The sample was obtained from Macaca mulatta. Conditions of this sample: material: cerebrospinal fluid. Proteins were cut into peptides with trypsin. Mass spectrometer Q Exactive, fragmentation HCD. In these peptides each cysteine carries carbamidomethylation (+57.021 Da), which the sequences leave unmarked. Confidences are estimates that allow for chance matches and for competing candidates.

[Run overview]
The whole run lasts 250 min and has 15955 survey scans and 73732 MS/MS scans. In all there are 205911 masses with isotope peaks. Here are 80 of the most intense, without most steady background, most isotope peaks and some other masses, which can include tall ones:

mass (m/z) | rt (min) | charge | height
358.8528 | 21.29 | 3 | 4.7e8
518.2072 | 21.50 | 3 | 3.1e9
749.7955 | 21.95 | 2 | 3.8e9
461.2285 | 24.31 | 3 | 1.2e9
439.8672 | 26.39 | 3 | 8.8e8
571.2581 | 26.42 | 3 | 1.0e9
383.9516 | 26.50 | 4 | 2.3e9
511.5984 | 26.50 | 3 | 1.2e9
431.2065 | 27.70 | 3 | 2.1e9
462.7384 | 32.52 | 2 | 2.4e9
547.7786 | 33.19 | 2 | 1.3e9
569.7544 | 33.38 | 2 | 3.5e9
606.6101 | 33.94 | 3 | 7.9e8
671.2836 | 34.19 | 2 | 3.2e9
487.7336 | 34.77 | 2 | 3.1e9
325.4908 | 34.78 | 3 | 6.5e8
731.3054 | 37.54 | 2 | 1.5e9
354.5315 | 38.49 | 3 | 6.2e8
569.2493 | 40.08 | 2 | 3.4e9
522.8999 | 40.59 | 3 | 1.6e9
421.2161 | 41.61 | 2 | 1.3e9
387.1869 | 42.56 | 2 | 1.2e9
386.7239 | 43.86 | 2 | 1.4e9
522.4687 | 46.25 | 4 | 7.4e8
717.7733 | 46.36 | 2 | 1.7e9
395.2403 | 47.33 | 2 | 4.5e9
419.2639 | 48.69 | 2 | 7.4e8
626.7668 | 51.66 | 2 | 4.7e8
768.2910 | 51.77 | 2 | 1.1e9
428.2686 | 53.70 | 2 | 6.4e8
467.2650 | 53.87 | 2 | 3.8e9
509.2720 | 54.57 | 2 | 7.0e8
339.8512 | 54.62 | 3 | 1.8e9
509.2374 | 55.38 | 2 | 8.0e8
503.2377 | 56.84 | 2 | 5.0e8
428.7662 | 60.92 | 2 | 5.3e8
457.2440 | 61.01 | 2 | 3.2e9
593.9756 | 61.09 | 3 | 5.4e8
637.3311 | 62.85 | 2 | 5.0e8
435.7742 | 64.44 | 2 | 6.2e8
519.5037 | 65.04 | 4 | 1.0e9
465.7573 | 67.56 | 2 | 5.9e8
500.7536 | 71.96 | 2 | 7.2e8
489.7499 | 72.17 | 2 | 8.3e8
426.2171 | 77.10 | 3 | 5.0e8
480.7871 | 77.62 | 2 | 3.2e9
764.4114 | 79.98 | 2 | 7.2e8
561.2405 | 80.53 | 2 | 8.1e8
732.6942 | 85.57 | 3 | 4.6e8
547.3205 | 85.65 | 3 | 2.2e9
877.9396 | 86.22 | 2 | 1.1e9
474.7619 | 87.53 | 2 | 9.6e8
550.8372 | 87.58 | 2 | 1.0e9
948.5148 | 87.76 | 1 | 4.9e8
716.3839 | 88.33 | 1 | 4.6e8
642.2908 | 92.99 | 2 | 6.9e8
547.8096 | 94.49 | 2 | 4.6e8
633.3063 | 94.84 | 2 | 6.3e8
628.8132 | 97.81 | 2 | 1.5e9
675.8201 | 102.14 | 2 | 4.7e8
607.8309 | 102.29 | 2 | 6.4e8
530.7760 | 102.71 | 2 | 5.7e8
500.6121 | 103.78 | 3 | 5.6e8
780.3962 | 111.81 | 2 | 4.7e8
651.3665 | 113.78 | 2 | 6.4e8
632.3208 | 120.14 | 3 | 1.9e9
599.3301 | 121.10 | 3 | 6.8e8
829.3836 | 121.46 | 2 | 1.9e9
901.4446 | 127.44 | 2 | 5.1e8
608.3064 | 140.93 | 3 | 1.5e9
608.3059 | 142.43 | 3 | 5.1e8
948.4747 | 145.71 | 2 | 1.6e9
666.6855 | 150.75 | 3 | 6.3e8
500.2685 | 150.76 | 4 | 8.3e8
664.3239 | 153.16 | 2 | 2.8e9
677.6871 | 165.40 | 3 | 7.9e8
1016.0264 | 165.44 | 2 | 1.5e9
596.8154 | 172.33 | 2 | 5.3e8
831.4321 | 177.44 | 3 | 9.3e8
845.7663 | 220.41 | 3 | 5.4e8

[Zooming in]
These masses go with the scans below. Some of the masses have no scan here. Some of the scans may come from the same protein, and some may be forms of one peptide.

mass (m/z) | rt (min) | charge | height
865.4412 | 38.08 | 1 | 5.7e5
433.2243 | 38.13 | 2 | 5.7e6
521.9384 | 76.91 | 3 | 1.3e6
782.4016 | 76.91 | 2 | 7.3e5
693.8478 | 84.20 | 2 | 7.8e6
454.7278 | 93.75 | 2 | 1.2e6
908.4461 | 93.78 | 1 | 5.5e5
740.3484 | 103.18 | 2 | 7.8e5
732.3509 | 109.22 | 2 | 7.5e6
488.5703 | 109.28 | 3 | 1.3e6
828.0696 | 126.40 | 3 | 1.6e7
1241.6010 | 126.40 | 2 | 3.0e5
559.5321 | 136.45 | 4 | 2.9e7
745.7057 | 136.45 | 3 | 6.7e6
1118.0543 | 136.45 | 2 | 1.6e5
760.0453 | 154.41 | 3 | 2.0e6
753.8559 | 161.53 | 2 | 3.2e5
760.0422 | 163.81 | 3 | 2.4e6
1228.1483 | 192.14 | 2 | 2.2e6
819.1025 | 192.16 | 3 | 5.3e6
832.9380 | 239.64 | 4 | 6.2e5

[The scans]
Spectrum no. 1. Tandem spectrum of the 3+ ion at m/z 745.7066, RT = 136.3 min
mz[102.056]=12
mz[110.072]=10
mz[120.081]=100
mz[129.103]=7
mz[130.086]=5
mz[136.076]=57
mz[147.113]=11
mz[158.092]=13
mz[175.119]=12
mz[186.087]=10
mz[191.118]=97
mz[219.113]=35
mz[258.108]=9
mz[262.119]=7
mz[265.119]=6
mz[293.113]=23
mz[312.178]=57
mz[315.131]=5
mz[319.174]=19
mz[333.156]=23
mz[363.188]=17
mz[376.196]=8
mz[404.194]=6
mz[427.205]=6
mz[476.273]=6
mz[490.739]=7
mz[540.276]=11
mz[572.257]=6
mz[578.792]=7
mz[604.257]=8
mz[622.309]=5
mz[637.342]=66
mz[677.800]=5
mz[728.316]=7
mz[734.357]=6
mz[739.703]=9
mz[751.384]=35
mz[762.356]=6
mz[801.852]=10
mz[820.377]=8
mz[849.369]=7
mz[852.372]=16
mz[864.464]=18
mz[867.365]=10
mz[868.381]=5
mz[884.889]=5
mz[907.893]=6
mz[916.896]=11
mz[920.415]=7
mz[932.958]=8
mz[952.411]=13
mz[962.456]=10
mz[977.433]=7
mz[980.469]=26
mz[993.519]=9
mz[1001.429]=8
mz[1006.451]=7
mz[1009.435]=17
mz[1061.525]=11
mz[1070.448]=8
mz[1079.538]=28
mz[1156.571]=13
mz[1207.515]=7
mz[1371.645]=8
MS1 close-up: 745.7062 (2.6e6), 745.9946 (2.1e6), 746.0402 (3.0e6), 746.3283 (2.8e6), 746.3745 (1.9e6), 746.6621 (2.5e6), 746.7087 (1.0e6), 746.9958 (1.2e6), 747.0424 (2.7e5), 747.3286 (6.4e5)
Peak labels:
102.056 a1
110.072 imm(H)
136.076 imm(Y)
158.092 y1-17
175.119 y1
258.108 b3
265.119 internal YE-28
293.113 internal YE
312.178 y2
319.174 y5^2+
376.196 y6^2+
427.205 y3
490.739 b9^2+
540.276 b10^2+
578.792 y9^2+
637.342 y5
734.357 y6-17
739.703 precursor-18^3+
751.384 y6
849.369 b8-18
864.464 y7
932.958 y15^2+
980.469 b9
993.519 y8
1061.525 b10-18
1079.538 b10
1156.571 y9
1371.645 b12
ID: EGAIHTEELVYELNPLDHR
Est. probability: 99%
Further peaks fit a co-eluting peptide: AFNAETFTFHADM[Oxidation]CTLSEK (3+), giving y1 147.113, b2 219.113, b3 333.156, y3 363.188, b4 404.194, y4 476.273, y9 1070.448, y10 1207.515

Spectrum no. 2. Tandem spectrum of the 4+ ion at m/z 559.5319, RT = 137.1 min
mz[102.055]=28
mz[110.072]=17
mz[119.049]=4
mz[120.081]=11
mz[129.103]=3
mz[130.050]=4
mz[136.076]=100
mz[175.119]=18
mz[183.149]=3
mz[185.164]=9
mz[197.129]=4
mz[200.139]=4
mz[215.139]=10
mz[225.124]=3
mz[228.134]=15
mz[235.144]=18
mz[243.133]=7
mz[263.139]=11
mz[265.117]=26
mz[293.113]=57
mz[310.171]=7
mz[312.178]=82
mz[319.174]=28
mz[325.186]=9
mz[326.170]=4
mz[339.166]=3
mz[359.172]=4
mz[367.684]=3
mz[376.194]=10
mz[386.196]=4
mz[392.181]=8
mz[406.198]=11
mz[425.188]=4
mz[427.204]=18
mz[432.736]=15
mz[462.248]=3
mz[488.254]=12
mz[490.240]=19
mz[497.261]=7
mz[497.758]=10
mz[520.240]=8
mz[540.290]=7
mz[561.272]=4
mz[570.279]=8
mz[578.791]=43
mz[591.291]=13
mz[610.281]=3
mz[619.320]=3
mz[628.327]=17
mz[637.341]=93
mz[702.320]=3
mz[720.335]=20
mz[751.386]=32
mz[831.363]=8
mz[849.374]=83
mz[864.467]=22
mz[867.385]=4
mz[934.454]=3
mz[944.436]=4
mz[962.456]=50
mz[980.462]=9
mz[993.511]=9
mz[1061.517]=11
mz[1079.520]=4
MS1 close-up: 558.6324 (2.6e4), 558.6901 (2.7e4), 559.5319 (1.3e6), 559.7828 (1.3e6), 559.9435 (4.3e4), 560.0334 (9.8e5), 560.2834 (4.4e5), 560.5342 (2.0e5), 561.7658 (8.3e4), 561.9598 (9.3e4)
The same neutral mass as scan 1, at another charge. Shared peaks include scan 1's y3, y5, y5^2+, y6, y6^2+, y7, y8 and y9^2+.
Peak labels:
102.055 a1
110.072 imm(H)
136.076 imm(Y)
175.119 y1
200.139 internal LN-28
215.139 internal EL-28
225.124 internal EL-18
228.134 internal LN
235.144 internal VY-28
243.133 internal EL
263.139 internal VY
265.117 internal YE-28
293.113 internal YE
310.171 y5-18^2+
312.178 y2
319.174 y5^2+
325.186 internal LNP
326.170 internal PLD
367.684 y6-17^2+
376.194 y6^2+
386.196 y9^3+
392.181 internal VYE
406.198 internal YEL
425.188 b8-18^2+
427.204 y3
432.736 y7^2+
488.254 y8-18^2+
490.240 b5-18
497.261 y8^2+
520.240 internal YELN
540.290 y4
570.279 y9-17^2+
578.791 y9^2+
591.291 b6-18
628.327 y10^2+
637.341 y5
720.335 b7-18
751.386 y6
849.374 b8-18
864.467 y7
867.385 b8
980.462 b9
993.511 y8
1061.517 b10-18
ID: EGAIHTEELVYELNPLDHR
Est. probability: 99%

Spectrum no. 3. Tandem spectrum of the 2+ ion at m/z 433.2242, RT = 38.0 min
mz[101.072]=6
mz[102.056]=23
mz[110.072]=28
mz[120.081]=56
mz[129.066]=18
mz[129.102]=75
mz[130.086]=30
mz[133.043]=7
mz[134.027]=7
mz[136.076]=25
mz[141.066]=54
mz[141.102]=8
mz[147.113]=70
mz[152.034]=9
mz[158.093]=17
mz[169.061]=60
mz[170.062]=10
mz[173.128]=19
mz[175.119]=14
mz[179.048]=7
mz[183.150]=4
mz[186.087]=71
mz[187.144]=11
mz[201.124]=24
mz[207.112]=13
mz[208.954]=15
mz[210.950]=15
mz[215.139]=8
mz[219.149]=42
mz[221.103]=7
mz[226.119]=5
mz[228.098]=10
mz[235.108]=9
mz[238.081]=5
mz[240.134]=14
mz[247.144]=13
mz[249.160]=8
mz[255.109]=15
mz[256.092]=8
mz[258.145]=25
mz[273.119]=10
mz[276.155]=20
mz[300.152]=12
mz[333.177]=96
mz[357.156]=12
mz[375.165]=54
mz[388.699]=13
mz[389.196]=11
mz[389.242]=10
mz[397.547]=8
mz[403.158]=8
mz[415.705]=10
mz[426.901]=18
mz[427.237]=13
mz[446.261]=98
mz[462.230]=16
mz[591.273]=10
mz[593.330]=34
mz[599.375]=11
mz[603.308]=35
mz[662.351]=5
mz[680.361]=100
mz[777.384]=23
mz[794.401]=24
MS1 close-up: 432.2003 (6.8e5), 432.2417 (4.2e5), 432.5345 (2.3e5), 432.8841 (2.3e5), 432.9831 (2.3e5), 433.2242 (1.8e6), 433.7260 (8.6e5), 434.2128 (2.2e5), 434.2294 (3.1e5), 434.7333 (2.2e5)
Peak labels:
102.056 imm(E)
120.081 imm(F)
129.102 y1-18
130.086 y1-17
147.113 y1
158.093 a2
169.061 b2-17
186.087 b2
207.112 internal SF-28
235.108 internal SF
255.109 b3-18
256.092 b3-17
258.145 y2-18
273.119 b3
276.155 y2
333.177 y3
388.699 y7-18^2+
389.196 y7-17^2+
403.158 b4-17
446.261 y4
593.330 y5
662.351 y6-18
680.361 y6
777.384 y7-17
794.401 y7
ID: ANSFLGEK
Est. probability: 99%

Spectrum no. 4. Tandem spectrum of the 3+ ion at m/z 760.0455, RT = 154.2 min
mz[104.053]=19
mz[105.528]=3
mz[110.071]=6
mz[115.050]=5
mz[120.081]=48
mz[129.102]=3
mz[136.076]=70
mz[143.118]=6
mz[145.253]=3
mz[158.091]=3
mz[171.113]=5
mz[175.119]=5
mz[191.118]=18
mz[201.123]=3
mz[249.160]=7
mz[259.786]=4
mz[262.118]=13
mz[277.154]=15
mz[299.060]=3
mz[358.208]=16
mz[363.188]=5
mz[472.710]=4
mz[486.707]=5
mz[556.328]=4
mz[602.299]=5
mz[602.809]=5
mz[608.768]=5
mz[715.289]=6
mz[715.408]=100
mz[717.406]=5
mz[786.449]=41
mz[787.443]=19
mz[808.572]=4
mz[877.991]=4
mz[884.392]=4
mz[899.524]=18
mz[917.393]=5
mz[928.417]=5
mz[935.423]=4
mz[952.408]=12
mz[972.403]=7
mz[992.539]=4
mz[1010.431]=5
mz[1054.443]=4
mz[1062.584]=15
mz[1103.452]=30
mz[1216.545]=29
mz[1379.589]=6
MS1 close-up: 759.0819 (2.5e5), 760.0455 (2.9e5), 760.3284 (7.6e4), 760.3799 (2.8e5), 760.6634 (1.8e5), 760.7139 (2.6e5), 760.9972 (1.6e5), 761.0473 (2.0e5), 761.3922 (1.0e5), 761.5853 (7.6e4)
Peak labels:
104.053 imm(M)
136.076 imm(Y)
158.091 y1-17
175.119 y1
249.160 internal IY-28
277.154 internal IY
358.208 y7^2+
715.408 y7
786.449 y8
899.524 y9
972.403 b9
1062.584 y10
1103.452 b10
1216.545 b11
1379.589 b12
ID: LPQ[Deamidated]GCGEQTMIYLAPTLAASR
Est. probability: 45%
Other candidates: LPQGCGEQ[Deamidated]TMIYLAPTLAASR [40%]; none of these [15%]

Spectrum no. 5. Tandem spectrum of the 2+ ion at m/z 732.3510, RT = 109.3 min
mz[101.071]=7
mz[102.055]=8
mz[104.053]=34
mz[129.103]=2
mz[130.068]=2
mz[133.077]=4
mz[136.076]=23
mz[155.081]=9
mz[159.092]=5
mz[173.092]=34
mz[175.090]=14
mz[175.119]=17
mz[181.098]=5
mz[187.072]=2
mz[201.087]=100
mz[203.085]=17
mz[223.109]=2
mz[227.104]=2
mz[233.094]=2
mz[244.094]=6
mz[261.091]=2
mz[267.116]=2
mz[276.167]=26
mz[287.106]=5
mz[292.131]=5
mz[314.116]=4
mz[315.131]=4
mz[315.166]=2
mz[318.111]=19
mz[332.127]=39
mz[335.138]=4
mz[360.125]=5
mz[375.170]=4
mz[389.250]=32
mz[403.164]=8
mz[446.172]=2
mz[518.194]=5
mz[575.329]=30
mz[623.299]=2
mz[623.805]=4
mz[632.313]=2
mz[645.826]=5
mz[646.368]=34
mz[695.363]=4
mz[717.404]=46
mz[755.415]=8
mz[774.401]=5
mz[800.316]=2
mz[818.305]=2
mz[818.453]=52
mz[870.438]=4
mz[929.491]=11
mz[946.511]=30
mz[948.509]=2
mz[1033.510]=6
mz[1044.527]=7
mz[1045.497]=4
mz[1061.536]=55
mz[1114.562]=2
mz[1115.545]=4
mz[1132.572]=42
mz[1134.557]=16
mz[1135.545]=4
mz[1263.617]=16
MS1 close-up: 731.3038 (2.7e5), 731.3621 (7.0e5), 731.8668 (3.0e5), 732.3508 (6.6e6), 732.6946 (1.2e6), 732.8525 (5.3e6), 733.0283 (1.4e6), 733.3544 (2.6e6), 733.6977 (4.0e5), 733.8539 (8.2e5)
Peak labels:
101.071 imm(Q)
102.055 imm(E)
104.053 imm(M)
159.092 imm(W)
173.092 a2
175.090 internal MA-28
175.119 y1
187.072 internal AD
201.087 b2
203.085 internal MA
233.094 internal EM-28
244.094 internal DQ
261.091 internal EM
276.167 y2
314.116 b3-18
315.131 internal ADQ
318.111 internal MAD
332.127 b3
375.170 a4
389.250 y3
403.164 b4
446.172 internal MADQ
518.194 b5
575.329 y4
632.313 y11^2+
646.368 y5
717.404 y6
818.453 y7
929.491 y8-17
946.511 y8
1061.536 y9
1114.562 y10-18
1115.545 y10-17
1132.572 y10
1263.617 y11
ID: AEMADQTAAWLTR
Est. probability: 99%

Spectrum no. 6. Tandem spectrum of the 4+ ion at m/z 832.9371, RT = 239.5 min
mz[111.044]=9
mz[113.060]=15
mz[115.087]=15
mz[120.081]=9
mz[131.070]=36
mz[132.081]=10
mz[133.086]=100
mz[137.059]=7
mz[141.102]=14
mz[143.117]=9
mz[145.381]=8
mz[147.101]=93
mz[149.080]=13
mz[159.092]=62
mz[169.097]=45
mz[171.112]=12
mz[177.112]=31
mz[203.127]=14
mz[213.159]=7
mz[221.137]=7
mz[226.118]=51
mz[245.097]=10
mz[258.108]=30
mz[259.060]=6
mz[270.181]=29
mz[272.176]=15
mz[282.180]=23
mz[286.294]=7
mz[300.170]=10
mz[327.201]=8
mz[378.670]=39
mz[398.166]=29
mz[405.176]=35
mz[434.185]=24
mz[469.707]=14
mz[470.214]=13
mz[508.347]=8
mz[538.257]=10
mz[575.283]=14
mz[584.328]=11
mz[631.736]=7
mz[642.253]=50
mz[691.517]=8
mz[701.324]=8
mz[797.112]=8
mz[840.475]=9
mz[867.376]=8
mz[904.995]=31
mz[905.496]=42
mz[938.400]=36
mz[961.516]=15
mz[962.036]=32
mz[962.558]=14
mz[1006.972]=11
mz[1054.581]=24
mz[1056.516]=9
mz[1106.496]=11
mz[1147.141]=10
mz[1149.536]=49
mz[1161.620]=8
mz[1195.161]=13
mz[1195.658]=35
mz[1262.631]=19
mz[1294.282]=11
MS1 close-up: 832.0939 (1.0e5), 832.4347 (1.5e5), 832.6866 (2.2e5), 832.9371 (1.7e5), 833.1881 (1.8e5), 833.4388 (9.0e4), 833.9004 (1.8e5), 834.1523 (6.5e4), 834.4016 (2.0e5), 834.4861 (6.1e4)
Peak labels:
159.092 imm(W)
282.180 internal PAL
398.166 b4
642.253 b6
797.112 y21^3+
840.475 y15^2+
904.995 y16^2+
905.496 y16^2+ M+1
938.400 b9
1054.581 y18^2+
1106.496 b11
1195.161 y21^2+
1195.658 y21^2+ M+1
ID: NPADPM[Oxidation]PQAPALWIETTAYALLHLLLHEGK picked at isotope +2
Est. probability: 80%
Other candidates: NPADP[Oxidation]MPQAPALWIETTAYALLHLLLHEGK picked at isotope +2 [10%]

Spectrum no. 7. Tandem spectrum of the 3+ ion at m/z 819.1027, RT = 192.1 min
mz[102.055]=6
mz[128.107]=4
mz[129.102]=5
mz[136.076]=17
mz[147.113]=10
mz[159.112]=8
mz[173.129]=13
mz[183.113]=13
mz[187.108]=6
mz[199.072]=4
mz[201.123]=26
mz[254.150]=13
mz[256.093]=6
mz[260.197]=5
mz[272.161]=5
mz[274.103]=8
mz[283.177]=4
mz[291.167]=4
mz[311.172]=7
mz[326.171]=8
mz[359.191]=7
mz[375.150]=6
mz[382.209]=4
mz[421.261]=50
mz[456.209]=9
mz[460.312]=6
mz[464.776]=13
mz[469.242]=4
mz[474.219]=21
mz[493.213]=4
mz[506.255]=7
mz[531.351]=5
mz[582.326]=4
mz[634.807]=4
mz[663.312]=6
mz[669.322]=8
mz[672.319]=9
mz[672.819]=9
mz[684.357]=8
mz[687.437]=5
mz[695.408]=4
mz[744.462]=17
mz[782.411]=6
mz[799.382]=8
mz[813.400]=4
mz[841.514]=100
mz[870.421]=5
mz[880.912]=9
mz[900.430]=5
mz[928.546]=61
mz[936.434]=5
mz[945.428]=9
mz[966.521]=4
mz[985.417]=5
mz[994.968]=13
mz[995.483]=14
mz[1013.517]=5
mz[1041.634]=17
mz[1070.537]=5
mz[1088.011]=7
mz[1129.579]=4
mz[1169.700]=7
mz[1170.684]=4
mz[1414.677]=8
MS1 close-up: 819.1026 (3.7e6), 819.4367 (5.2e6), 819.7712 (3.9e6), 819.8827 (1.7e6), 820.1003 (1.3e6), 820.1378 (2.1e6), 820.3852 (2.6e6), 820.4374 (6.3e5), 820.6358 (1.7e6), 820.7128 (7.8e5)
Peak labels:
102.055 imm(E)
129.102 y1-18
147.113 y1
173.129 a2
183.113 b2-18
201.123 b2
254.150 b3-18
256.093 internal ASD-18
260.197 y2
272.161 b3
274.103 internal ASD
311.172 internal PGGV
326.171 internal DPL
359.191 b4
375.150 internal TASD
382.209 internal PGGVA
421.261 y9^2+
456.209 b5-18
460.312 y4
464.776 y10^2+
469.242 internal PGGVAS
474.219 b5
531.351 y5
684.357 b7
687.437 y7
744.462 y8
799.382 b8
841.514 y9
900.430 b9
928.546 y10
1013.517 b10
1041.634 y11
1070.537 b11
1414.677 b15
ID: VTASDPLDTLGSEGALSPGGVASLLK
Est. probability: 99%
Further peaks fit a co-eluting peptide: SPHWGSTYSVSVVETDYDHYALLYSQGSK (4+), giving y3 291.167, y5 506.255, y6 669.322, y9 966.521

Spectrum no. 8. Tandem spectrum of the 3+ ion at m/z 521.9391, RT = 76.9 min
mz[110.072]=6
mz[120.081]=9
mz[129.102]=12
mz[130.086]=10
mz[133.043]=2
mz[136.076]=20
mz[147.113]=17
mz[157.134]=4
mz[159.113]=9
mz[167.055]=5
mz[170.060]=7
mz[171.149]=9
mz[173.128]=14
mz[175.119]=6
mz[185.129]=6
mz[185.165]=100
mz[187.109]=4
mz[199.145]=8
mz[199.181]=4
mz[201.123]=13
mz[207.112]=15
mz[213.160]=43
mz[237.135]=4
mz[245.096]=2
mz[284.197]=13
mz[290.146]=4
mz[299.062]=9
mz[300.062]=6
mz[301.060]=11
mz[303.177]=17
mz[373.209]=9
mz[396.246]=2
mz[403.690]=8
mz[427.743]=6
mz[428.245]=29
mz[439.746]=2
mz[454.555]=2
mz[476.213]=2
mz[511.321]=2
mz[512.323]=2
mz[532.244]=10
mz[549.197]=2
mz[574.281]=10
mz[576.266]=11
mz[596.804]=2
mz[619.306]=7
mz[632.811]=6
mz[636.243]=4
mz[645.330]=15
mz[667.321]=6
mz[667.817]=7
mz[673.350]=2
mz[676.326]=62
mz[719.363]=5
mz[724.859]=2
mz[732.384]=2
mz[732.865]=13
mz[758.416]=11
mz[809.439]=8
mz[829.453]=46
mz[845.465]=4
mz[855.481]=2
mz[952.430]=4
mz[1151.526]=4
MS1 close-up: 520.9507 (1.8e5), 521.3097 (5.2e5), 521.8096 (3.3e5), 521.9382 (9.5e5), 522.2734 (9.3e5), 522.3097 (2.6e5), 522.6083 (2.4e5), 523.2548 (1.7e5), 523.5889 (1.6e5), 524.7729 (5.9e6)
Peak labels:
129.102 y1-18
130.086 y1-17
147.113 y1
157.134 internal LA-28
173.128 internal LS-28
185.129 internal LA
185.165 a2
187.109 y3^2+
201.123 internal LS
213.160 b2
373.209 y3
532.244 y10-17^2+
574.281 y6
576.266 y11^2+
632.811 y12^2+
667.321 y13-18^2+
667.817 y13-17^2+
673.350 y7
676.326 y13^2+
732.865 y14^2+
952.430 y9
1151.526 y11
ID: VLSLAQEQVGGSPEK with a sodium ion in place of a proton (+21.982 Da) (unlocalised)
Est. probability: 90%

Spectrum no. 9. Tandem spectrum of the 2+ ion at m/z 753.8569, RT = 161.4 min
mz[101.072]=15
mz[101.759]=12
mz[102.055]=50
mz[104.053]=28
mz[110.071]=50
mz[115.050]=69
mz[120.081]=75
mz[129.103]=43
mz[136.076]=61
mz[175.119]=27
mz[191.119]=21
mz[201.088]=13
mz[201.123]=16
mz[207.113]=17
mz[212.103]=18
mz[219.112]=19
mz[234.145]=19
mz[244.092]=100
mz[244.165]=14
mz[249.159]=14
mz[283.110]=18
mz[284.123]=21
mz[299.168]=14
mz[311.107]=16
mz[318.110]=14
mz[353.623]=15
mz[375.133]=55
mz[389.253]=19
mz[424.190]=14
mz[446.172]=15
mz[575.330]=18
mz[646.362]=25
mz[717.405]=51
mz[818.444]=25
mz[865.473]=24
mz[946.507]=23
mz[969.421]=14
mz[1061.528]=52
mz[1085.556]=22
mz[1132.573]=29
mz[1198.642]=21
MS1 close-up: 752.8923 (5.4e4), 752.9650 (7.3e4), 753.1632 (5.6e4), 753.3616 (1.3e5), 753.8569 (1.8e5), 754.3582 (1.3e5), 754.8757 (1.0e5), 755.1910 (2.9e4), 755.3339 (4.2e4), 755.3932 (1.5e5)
Against scan 5, this peptide measures about 43.01 Da heavier. The peaks in common include that scan's y3, y4, y5, y6, y7, y8, y9 and y10. Shifted by that mass: that scan's b2 to 244.092, b3 to 375.133, b4 to 446.172.
Peak labels:
101.072 imm(Q)
102.055 imm(E)
104.053 imm(M)
115.050 b1
175.119 y1
244.092 b2
318.110 internal MAD
375.133 b3
389.253 y3
446.172 b4
575.330 y4
646.362 y5
717.405 y6
818.444 y7
946.507 y8
1061.528 y9
1132.573 y10
ID: [Carbamyl]-AEMADQTAAWLTR
Est. probability: 85%
Other candidates: none of these [15%]

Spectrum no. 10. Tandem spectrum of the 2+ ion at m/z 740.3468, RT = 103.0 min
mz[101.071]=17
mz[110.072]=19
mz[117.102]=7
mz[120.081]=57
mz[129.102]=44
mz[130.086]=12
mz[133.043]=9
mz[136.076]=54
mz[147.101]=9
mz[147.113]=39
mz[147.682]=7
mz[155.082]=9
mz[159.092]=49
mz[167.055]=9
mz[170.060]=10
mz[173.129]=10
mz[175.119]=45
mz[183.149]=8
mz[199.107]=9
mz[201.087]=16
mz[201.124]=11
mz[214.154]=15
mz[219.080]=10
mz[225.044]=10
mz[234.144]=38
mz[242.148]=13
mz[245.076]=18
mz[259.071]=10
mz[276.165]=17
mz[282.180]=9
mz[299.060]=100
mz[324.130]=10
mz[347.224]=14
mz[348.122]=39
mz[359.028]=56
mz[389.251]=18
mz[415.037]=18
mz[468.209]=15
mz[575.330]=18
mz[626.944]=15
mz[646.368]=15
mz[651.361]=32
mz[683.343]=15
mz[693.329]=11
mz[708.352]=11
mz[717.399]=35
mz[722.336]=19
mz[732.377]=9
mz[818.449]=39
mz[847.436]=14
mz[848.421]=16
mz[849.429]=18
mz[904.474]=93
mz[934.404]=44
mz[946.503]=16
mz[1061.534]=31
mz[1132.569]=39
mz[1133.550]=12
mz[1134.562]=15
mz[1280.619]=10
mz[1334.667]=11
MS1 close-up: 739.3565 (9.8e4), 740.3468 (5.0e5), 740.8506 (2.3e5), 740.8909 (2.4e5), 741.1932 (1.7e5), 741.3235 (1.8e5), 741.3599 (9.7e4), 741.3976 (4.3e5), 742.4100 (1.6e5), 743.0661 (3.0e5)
Against scan 5, the neutral mass is about 15.99 Da heavier. The peaks in common include scan 5's y3, y4, y5, y6, y7, y8, y9 and y10. Shifted by that mass: scan 5's b3 to 348.122.
Peak labels:
101.071 imm(Q)
159.092 imm(W)
175.119 y1
201.087 b2
276.165 y2
348.122 b3
389.251 y3
575.330 y4
646.368 y5
708.352 precursor-64^2+
717.399 y6
818.449 y7
946.503 y8
1061.534 y9
1132.569 y10
ID: AEM[Oxidation]ADQTAAWLTR
Est. probability: 99%

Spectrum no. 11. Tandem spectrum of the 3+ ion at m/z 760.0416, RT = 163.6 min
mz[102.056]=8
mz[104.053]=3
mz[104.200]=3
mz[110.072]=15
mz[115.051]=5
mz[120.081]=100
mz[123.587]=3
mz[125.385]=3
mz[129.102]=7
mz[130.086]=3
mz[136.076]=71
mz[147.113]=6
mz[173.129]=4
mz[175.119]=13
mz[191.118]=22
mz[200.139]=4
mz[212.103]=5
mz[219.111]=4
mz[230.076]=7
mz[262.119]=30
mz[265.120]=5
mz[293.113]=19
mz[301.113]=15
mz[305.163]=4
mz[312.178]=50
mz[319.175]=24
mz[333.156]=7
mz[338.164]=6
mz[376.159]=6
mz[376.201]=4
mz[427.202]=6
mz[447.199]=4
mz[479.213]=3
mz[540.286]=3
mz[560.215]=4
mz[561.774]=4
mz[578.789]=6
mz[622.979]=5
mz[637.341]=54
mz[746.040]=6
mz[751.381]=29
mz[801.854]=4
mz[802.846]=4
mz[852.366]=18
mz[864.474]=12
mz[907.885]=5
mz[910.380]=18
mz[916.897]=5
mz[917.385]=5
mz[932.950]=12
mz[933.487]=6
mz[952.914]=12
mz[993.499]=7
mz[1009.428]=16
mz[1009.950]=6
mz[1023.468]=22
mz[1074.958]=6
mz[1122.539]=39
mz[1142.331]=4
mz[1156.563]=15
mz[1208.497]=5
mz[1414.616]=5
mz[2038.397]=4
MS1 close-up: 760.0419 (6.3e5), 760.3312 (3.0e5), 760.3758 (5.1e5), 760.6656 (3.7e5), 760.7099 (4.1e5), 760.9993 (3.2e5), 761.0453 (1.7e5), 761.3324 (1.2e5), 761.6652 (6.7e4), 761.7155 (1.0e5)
Compared with scan 2, the neutral mass is about 43.00 Da heavier. Shared peaks include that scan's y4, y5, y5^2+, y6, y6^2+, y7, y8 and y9^2+. Shifted by that mass: that scan's b8 to 910.380, b9 to 1023.468.
Peak labels:
102.056 imm(E)
110.072 imm(H)
136.076 imm(Y)
175.119 y1
212.103 internal NP
230.076 b2
265.120 internal YE-28
293.113 internal YE
301.113 b3
312.178 y2
319.175 y5^2+
376.201 y6^2+
427.202 y3
540.286 y4
561.774 b10^2+
578.789 y9^2+
637.341 y5
751.381 y6
864.474 y7
910.380 b8
932.950 y15^2+
993.499 y8
1023.468 b9
1122.539 b10
1156.563 y9
ID: [Carbamyl]-EGAIHTEELVYELNPLDHR
Est. probability: 85%
Other candidates: none of these [15%]

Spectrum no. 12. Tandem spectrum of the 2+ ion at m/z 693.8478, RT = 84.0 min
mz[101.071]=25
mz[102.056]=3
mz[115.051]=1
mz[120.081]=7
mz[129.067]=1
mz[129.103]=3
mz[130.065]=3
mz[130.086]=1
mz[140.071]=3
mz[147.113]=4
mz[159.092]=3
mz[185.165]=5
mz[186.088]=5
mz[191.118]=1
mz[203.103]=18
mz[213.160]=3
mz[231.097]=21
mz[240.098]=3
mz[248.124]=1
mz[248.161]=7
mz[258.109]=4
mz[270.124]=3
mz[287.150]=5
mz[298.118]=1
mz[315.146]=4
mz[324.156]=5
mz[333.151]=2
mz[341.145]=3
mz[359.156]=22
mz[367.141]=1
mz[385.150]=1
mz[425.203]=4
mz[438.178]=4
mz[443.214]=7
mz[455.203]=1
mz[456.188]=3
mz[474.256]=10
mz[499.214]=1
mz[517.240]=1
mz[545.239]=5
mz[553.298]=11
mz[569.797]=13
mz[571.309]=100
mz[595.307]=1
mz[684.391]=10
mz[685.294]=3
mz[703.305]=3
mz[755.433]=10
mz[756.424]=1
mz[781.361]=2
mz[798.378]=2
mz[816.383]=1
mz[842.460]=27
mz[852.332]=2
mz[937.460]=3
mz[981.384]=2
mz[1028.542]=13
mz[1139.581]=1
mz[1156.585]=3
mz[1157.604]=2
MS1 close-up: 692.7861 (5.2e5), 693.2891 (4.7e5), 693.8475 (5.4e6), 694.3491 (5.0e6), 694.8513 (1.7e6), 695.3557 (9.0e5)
Peak labels:
101.071 imm(Q)
102.056 imm(E)
129.103 y1-18
130.086 y1-17
147.113 y1
159.092 imm(W)
203.103 a2
231.097 b2
240.098 internal EQ-18
248.161 y2
258.109 internal EQ
287.150 internal QW-28
315.146 internal QW
324.156 internal PPE
341.145 b3-18
359.156 b3
425.203 internal PPET
474.256 y4
517.240 a4
545.239 b4
553.298 y5-18
569.797 y10-18^2+
571.309 y5
684.391 y6
685.294 b6-18
703.305 b6
755.433 y7
798.378 b7-18
816.383 b7
842.460 y8
1028.542 y9
1139.581 y10-17
ID: TEQWSALPPETK
Est. probability: 99%

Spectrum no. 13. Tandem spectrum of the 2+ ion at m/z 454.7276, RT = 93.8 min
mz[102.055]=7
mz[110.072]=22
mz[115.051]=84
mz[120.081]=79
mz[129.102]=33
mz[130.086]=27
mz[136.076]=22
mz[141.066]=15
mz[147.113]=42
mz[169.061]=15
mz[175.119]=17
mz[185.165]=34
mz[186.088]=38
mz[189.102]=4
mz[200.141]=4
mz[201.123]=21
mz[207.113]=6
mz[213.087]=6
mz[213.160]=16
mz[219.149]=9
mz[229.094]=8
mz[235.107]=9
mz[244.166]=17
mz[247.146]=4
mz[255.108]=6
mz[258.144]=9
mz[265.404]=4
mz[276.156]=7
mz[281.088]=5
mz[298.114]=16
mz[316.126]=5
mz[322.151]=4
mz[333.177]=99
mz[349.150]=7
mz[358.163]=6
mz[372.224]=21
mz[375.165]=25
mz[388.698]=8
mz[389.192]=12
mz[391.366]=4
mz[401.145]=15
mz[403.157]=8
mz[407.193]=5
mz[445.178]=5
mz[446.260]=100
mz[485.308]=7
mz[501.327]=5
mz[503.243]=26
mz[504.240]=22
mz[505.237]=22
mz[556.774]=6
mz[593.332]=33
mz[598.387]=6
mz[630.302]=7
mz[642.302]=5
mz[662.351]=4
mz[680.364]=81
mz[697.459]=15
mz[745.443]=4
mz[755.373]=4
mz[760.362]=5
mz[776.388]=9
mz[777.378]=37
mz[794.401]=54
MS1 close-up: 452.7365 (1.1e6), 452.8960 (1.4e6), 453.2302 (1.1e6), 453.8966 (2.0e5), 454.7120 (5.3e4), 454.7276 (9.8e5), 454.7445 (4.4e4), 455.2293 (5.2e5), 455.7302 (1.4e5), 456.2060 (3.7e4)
Relative to scan 3, the neutral mass is about 43.01 Da heavier. Shared peaks include scan 3's y1, y2, y3, y4, y5, y6 and y7. Shifted by that mass: that scan's b2 to 229.094, b3 to 316.126.
Peak labels:
102.055 imm(E)
115.051 b1
120.081 imm(F)
129.102 y1-18
130.086 y1-17
147.113 y1
207.113 internal SF-28
229.094 b2
235.107 internal SF
258.144 y2-18
276.156 y2
298.114 b3-18
316.126 b3
333.177 y3
349.150 internal NSF
388.698 y7-18^2+
389.192 y7-17^2+
445.178 b4-18
446.260 y4
593.332 y5
662.351 y6-18
680.364 y6
776.388 y7-18
777.378 y7-17
794.401 y7
ID: [Carbamyl]-ANSFLGEK
Est. probability: 90%

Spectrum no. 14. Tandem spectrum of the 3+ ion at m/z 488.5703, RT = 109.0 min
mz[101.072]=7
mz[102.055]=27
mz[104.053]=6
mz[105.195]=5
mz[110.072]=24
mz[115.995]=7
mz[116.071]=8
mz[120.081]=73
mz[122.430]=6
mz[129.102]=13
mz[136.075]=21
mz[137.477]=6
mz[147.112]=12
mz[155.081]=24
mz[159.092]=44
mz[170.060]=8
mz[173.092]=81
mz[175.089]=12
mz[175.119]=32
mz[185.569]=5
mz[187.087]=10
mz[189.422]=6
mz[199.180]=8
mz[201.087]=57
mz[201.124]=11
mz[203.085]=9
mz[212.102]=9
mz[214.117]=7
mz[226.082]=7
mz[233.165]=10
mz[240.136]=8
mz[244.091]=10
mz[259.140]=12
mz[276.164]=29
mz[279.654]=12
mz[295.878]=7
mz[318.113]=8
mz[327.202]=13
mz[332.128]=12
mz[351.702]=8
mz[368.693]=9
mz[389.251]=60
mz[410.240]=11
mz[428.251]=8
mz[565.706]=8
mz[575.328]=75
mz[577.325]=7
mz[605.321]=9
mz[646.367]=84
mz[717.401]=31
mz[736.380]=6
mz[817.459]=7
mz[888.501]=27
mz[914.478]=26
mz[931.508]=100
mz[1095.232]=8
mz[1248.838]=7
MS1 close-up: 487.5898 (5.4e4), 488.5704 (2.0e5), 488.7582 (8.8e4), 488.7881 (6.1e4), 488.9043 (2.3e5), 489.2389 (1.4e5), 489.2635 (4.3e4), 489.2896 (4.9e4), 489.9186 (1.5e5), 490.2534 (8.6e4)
The same neutral mass as scan 5, at another charge and at about the same time. The peaks in common include scan 5's b2, b3, y1, y2, y3, y4, y5 and y6.
Peak labels:
101.072 imm(Q)
102.055 imm(E)
104.053 imm(M)
159.092 imm(W)
173.092 a2
175.089 internal MA-28
175.119 y1
201.087 b2
203.085 internal MA
244.091 internal DQ
259.140 y2-17
276.164 y2
279.654 y4-17^2+
318.113 internal MAD
332.128 b3
389.251 y3
575.328 y4
646.367 y5
717.401 y6
ID: AEMADQTAAWLTR
Est. probability: 99%

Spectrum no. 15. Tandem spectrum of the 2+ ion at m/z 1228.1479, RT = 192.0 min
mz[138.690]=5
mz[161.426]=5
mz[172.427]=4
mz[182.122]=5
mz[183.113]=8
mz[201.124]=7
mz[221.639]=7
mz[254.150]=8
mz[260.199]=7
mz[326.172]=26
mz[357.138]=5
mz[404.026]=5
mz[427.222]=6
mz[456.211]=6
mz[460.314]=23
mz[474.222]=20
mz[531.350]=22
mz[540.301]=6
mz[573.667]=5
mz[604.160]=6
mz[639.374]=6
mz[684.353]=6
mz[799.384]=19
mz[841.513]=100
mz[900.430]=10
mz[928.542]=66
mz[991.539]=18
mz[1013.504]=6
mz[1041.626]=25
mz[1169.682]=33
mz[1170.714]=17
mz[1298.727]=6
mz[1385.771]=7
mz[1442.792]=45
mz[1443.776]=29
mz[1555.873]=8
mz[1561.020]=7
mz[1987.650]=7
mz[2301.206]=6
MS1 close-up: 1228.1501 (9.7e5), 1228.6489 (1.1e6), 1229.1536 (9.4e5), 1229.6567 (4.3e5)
The same neutral mass as scan 7, in a different charge state and at about the same time. Recurring here: scan 7's b9, b10, y2, y4, y5, y9, y10 and y11.
Peak labels:
183.113 b2-18
201.124 b2
254.150 b3-18
260.199 y2
326.172 internal DPL
427.222 internal PLDT
456.211 b5-18
460.314 y4
474.222 b5
531.350 y5
540.301 internal PLDTL
684.353 b7
799.384 b8
841.513 y9
900.430 b9
928.542 y10
991.539 y21^2+
1013.504 b10
1041.626 y11
1169.682 y13
1298.727 y14
1385.771 y15
1442.792 y16
1555.873 y17
ID: VTASDPLDTLGSEGALSPGGVASLLK
Est. probability: 99%

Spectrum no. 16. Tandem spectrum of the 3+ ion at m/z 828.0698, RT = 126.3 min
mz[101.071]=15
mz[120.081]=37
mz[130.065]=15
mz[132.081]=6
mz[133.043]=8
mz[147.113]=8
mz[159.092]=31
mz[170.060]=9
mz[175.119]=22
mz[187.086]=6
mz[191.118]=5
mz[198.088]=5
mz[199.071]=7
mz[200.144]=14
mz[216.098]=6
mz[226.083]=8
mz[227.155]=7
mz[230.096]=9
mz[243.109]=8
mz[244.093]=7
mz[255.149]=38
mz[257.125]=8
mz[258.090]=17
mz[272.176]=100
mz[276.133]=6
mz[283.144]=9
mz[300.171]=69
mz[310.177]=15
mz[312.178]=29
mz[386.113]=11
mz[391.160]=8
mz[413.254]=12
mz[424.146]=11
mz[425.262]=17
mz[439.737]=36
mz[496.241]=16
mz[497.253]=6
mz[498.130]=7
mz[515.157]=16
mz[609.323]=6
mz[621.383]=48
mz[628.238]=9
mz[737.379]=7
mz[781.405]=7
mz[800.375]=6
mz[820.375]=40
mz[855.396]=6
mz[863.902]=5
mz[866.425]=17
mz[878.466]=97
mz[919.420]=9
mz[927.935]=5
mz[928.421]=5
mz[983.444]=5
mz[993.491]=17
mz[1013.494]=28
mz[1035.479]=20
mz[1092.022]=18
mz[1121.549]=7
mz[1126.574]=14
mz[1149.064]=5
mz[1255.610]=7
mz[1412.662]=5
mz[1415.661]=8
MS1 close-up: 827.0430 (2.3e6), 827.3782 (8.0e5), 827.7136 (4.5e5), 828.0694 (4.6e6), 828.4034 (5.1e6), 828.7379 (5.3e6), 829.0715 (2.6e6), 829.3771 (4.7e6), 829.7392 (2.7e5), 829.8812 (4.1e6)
Peak labels:
101.071 imm(Q)
120.081 imm(F)
133.043 imm(C(cam))
159.092 imm(W)
175.119 y1
198.088 internal SQ-18
216.098 internal SQ
230.096 internal PC-28
244.093 internal QD
257.125 internal QQ
258.090 internal PC
272.176 a2
276.133 internal FQ
300.171 b2
312.178 y2
391.160 internal FQD
413.254 b3
425.262 y3
439.737 y7^2+
497.253 y8^2+
621.383 y5
781.405 y6
855.396 y15-17^2+
863.902 y15^2+
878.466 y7
919.420 y16-17^2+
927.935 y16^2+
983.444 y17-17^2+
993.491 y8
1035.479 y18^2+
1092.022 y19^2+
1121.549 y9
1412.662 y12
ID: WLLSQQQADGSFQDPCPVIHR
Est. probability: 99%

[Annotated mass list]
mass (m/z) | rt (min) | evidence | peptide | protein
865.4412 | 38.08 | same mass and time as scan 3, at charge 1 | ANSFLGEK | C4B
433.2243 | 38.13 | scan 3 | ANSFLGEK | C4B
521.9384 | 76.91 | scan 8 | VLSLAQEQVGGSPEK, carrying a sodium ion in place of a proton (+21.982 Da) at an undetermined site | C4B
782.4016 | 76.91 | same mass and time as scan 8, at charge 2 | VLSLAQEQVGGSPEK, carrying a sodium ion in place of a proton (+21.982 Da) at an undetermined site | C4B
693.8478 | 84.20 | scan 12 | TEQWSALPPETK | C4B
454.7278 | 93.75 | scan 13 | [Carbamyl]-ANSFLGEK | C4B
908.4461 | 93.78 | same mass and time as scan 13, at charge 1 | [Carbamyl]-ANSFLGEK | C4B
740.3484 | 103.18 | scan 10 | AEM[Oxidation]ADQTAAWLTR | C4B
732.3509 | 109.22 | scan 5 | AEMADQTAAWLTR | C4B
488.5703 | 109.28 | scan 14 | AEMADQTAAWLTR | C4B
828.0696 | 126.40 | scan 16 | WLLSQQQADGSFQDPCPVIHR | C4B
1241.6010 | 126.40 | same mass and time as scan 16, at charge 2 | WLLSQQQADGSFQDPCPVIHR | C4B
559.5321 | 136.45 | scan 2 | EGAIHTEELVYELNPLDHR | C4B
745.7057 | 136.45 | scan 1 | EGAIHTEELVYELNPLDHR | C4B
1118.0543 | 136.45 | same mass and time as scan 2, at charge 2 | EGAIHTEELVYELNPLDHR | C4B
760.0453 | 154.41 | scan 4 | LPQ[Deamidated]GCGEQTMIYLAPTLAASR (site uncertain) | C4B
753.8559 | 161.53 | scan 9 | [Carbamyl]-AEMADQTAAWLTR | C4B
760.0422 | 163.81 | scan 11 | [Carbamyl]-EGAIHTEELVYELNPLDHR | C4B
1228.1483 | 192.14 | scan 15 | VTASDPLDTLGSEGALSPGGVASLLK | C4B
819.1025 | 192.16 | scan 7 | VTASDPLDTLGSEGALSPGGVASLLK | C4B
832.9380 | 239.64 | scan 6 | NPADPM[Oxidation]PQAPALWIETTAYALLHLLLHEGK picked at isotope +2 (site uncertain) | C4B

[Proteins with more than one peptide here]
- Scans 1, 2, 3, 4, 5, 6, 7, 8, 9, 10, 11, 12, 13, 14, 15 and 16: 9 peptides of Complement C4-B preproprotein (C4B, H9YW54). These scans cover residues 936-954, 980-1026, 1031-1042, 1085-1099, 1106-1126, 1175-1182 and 1249-1291 of its 1744 residues.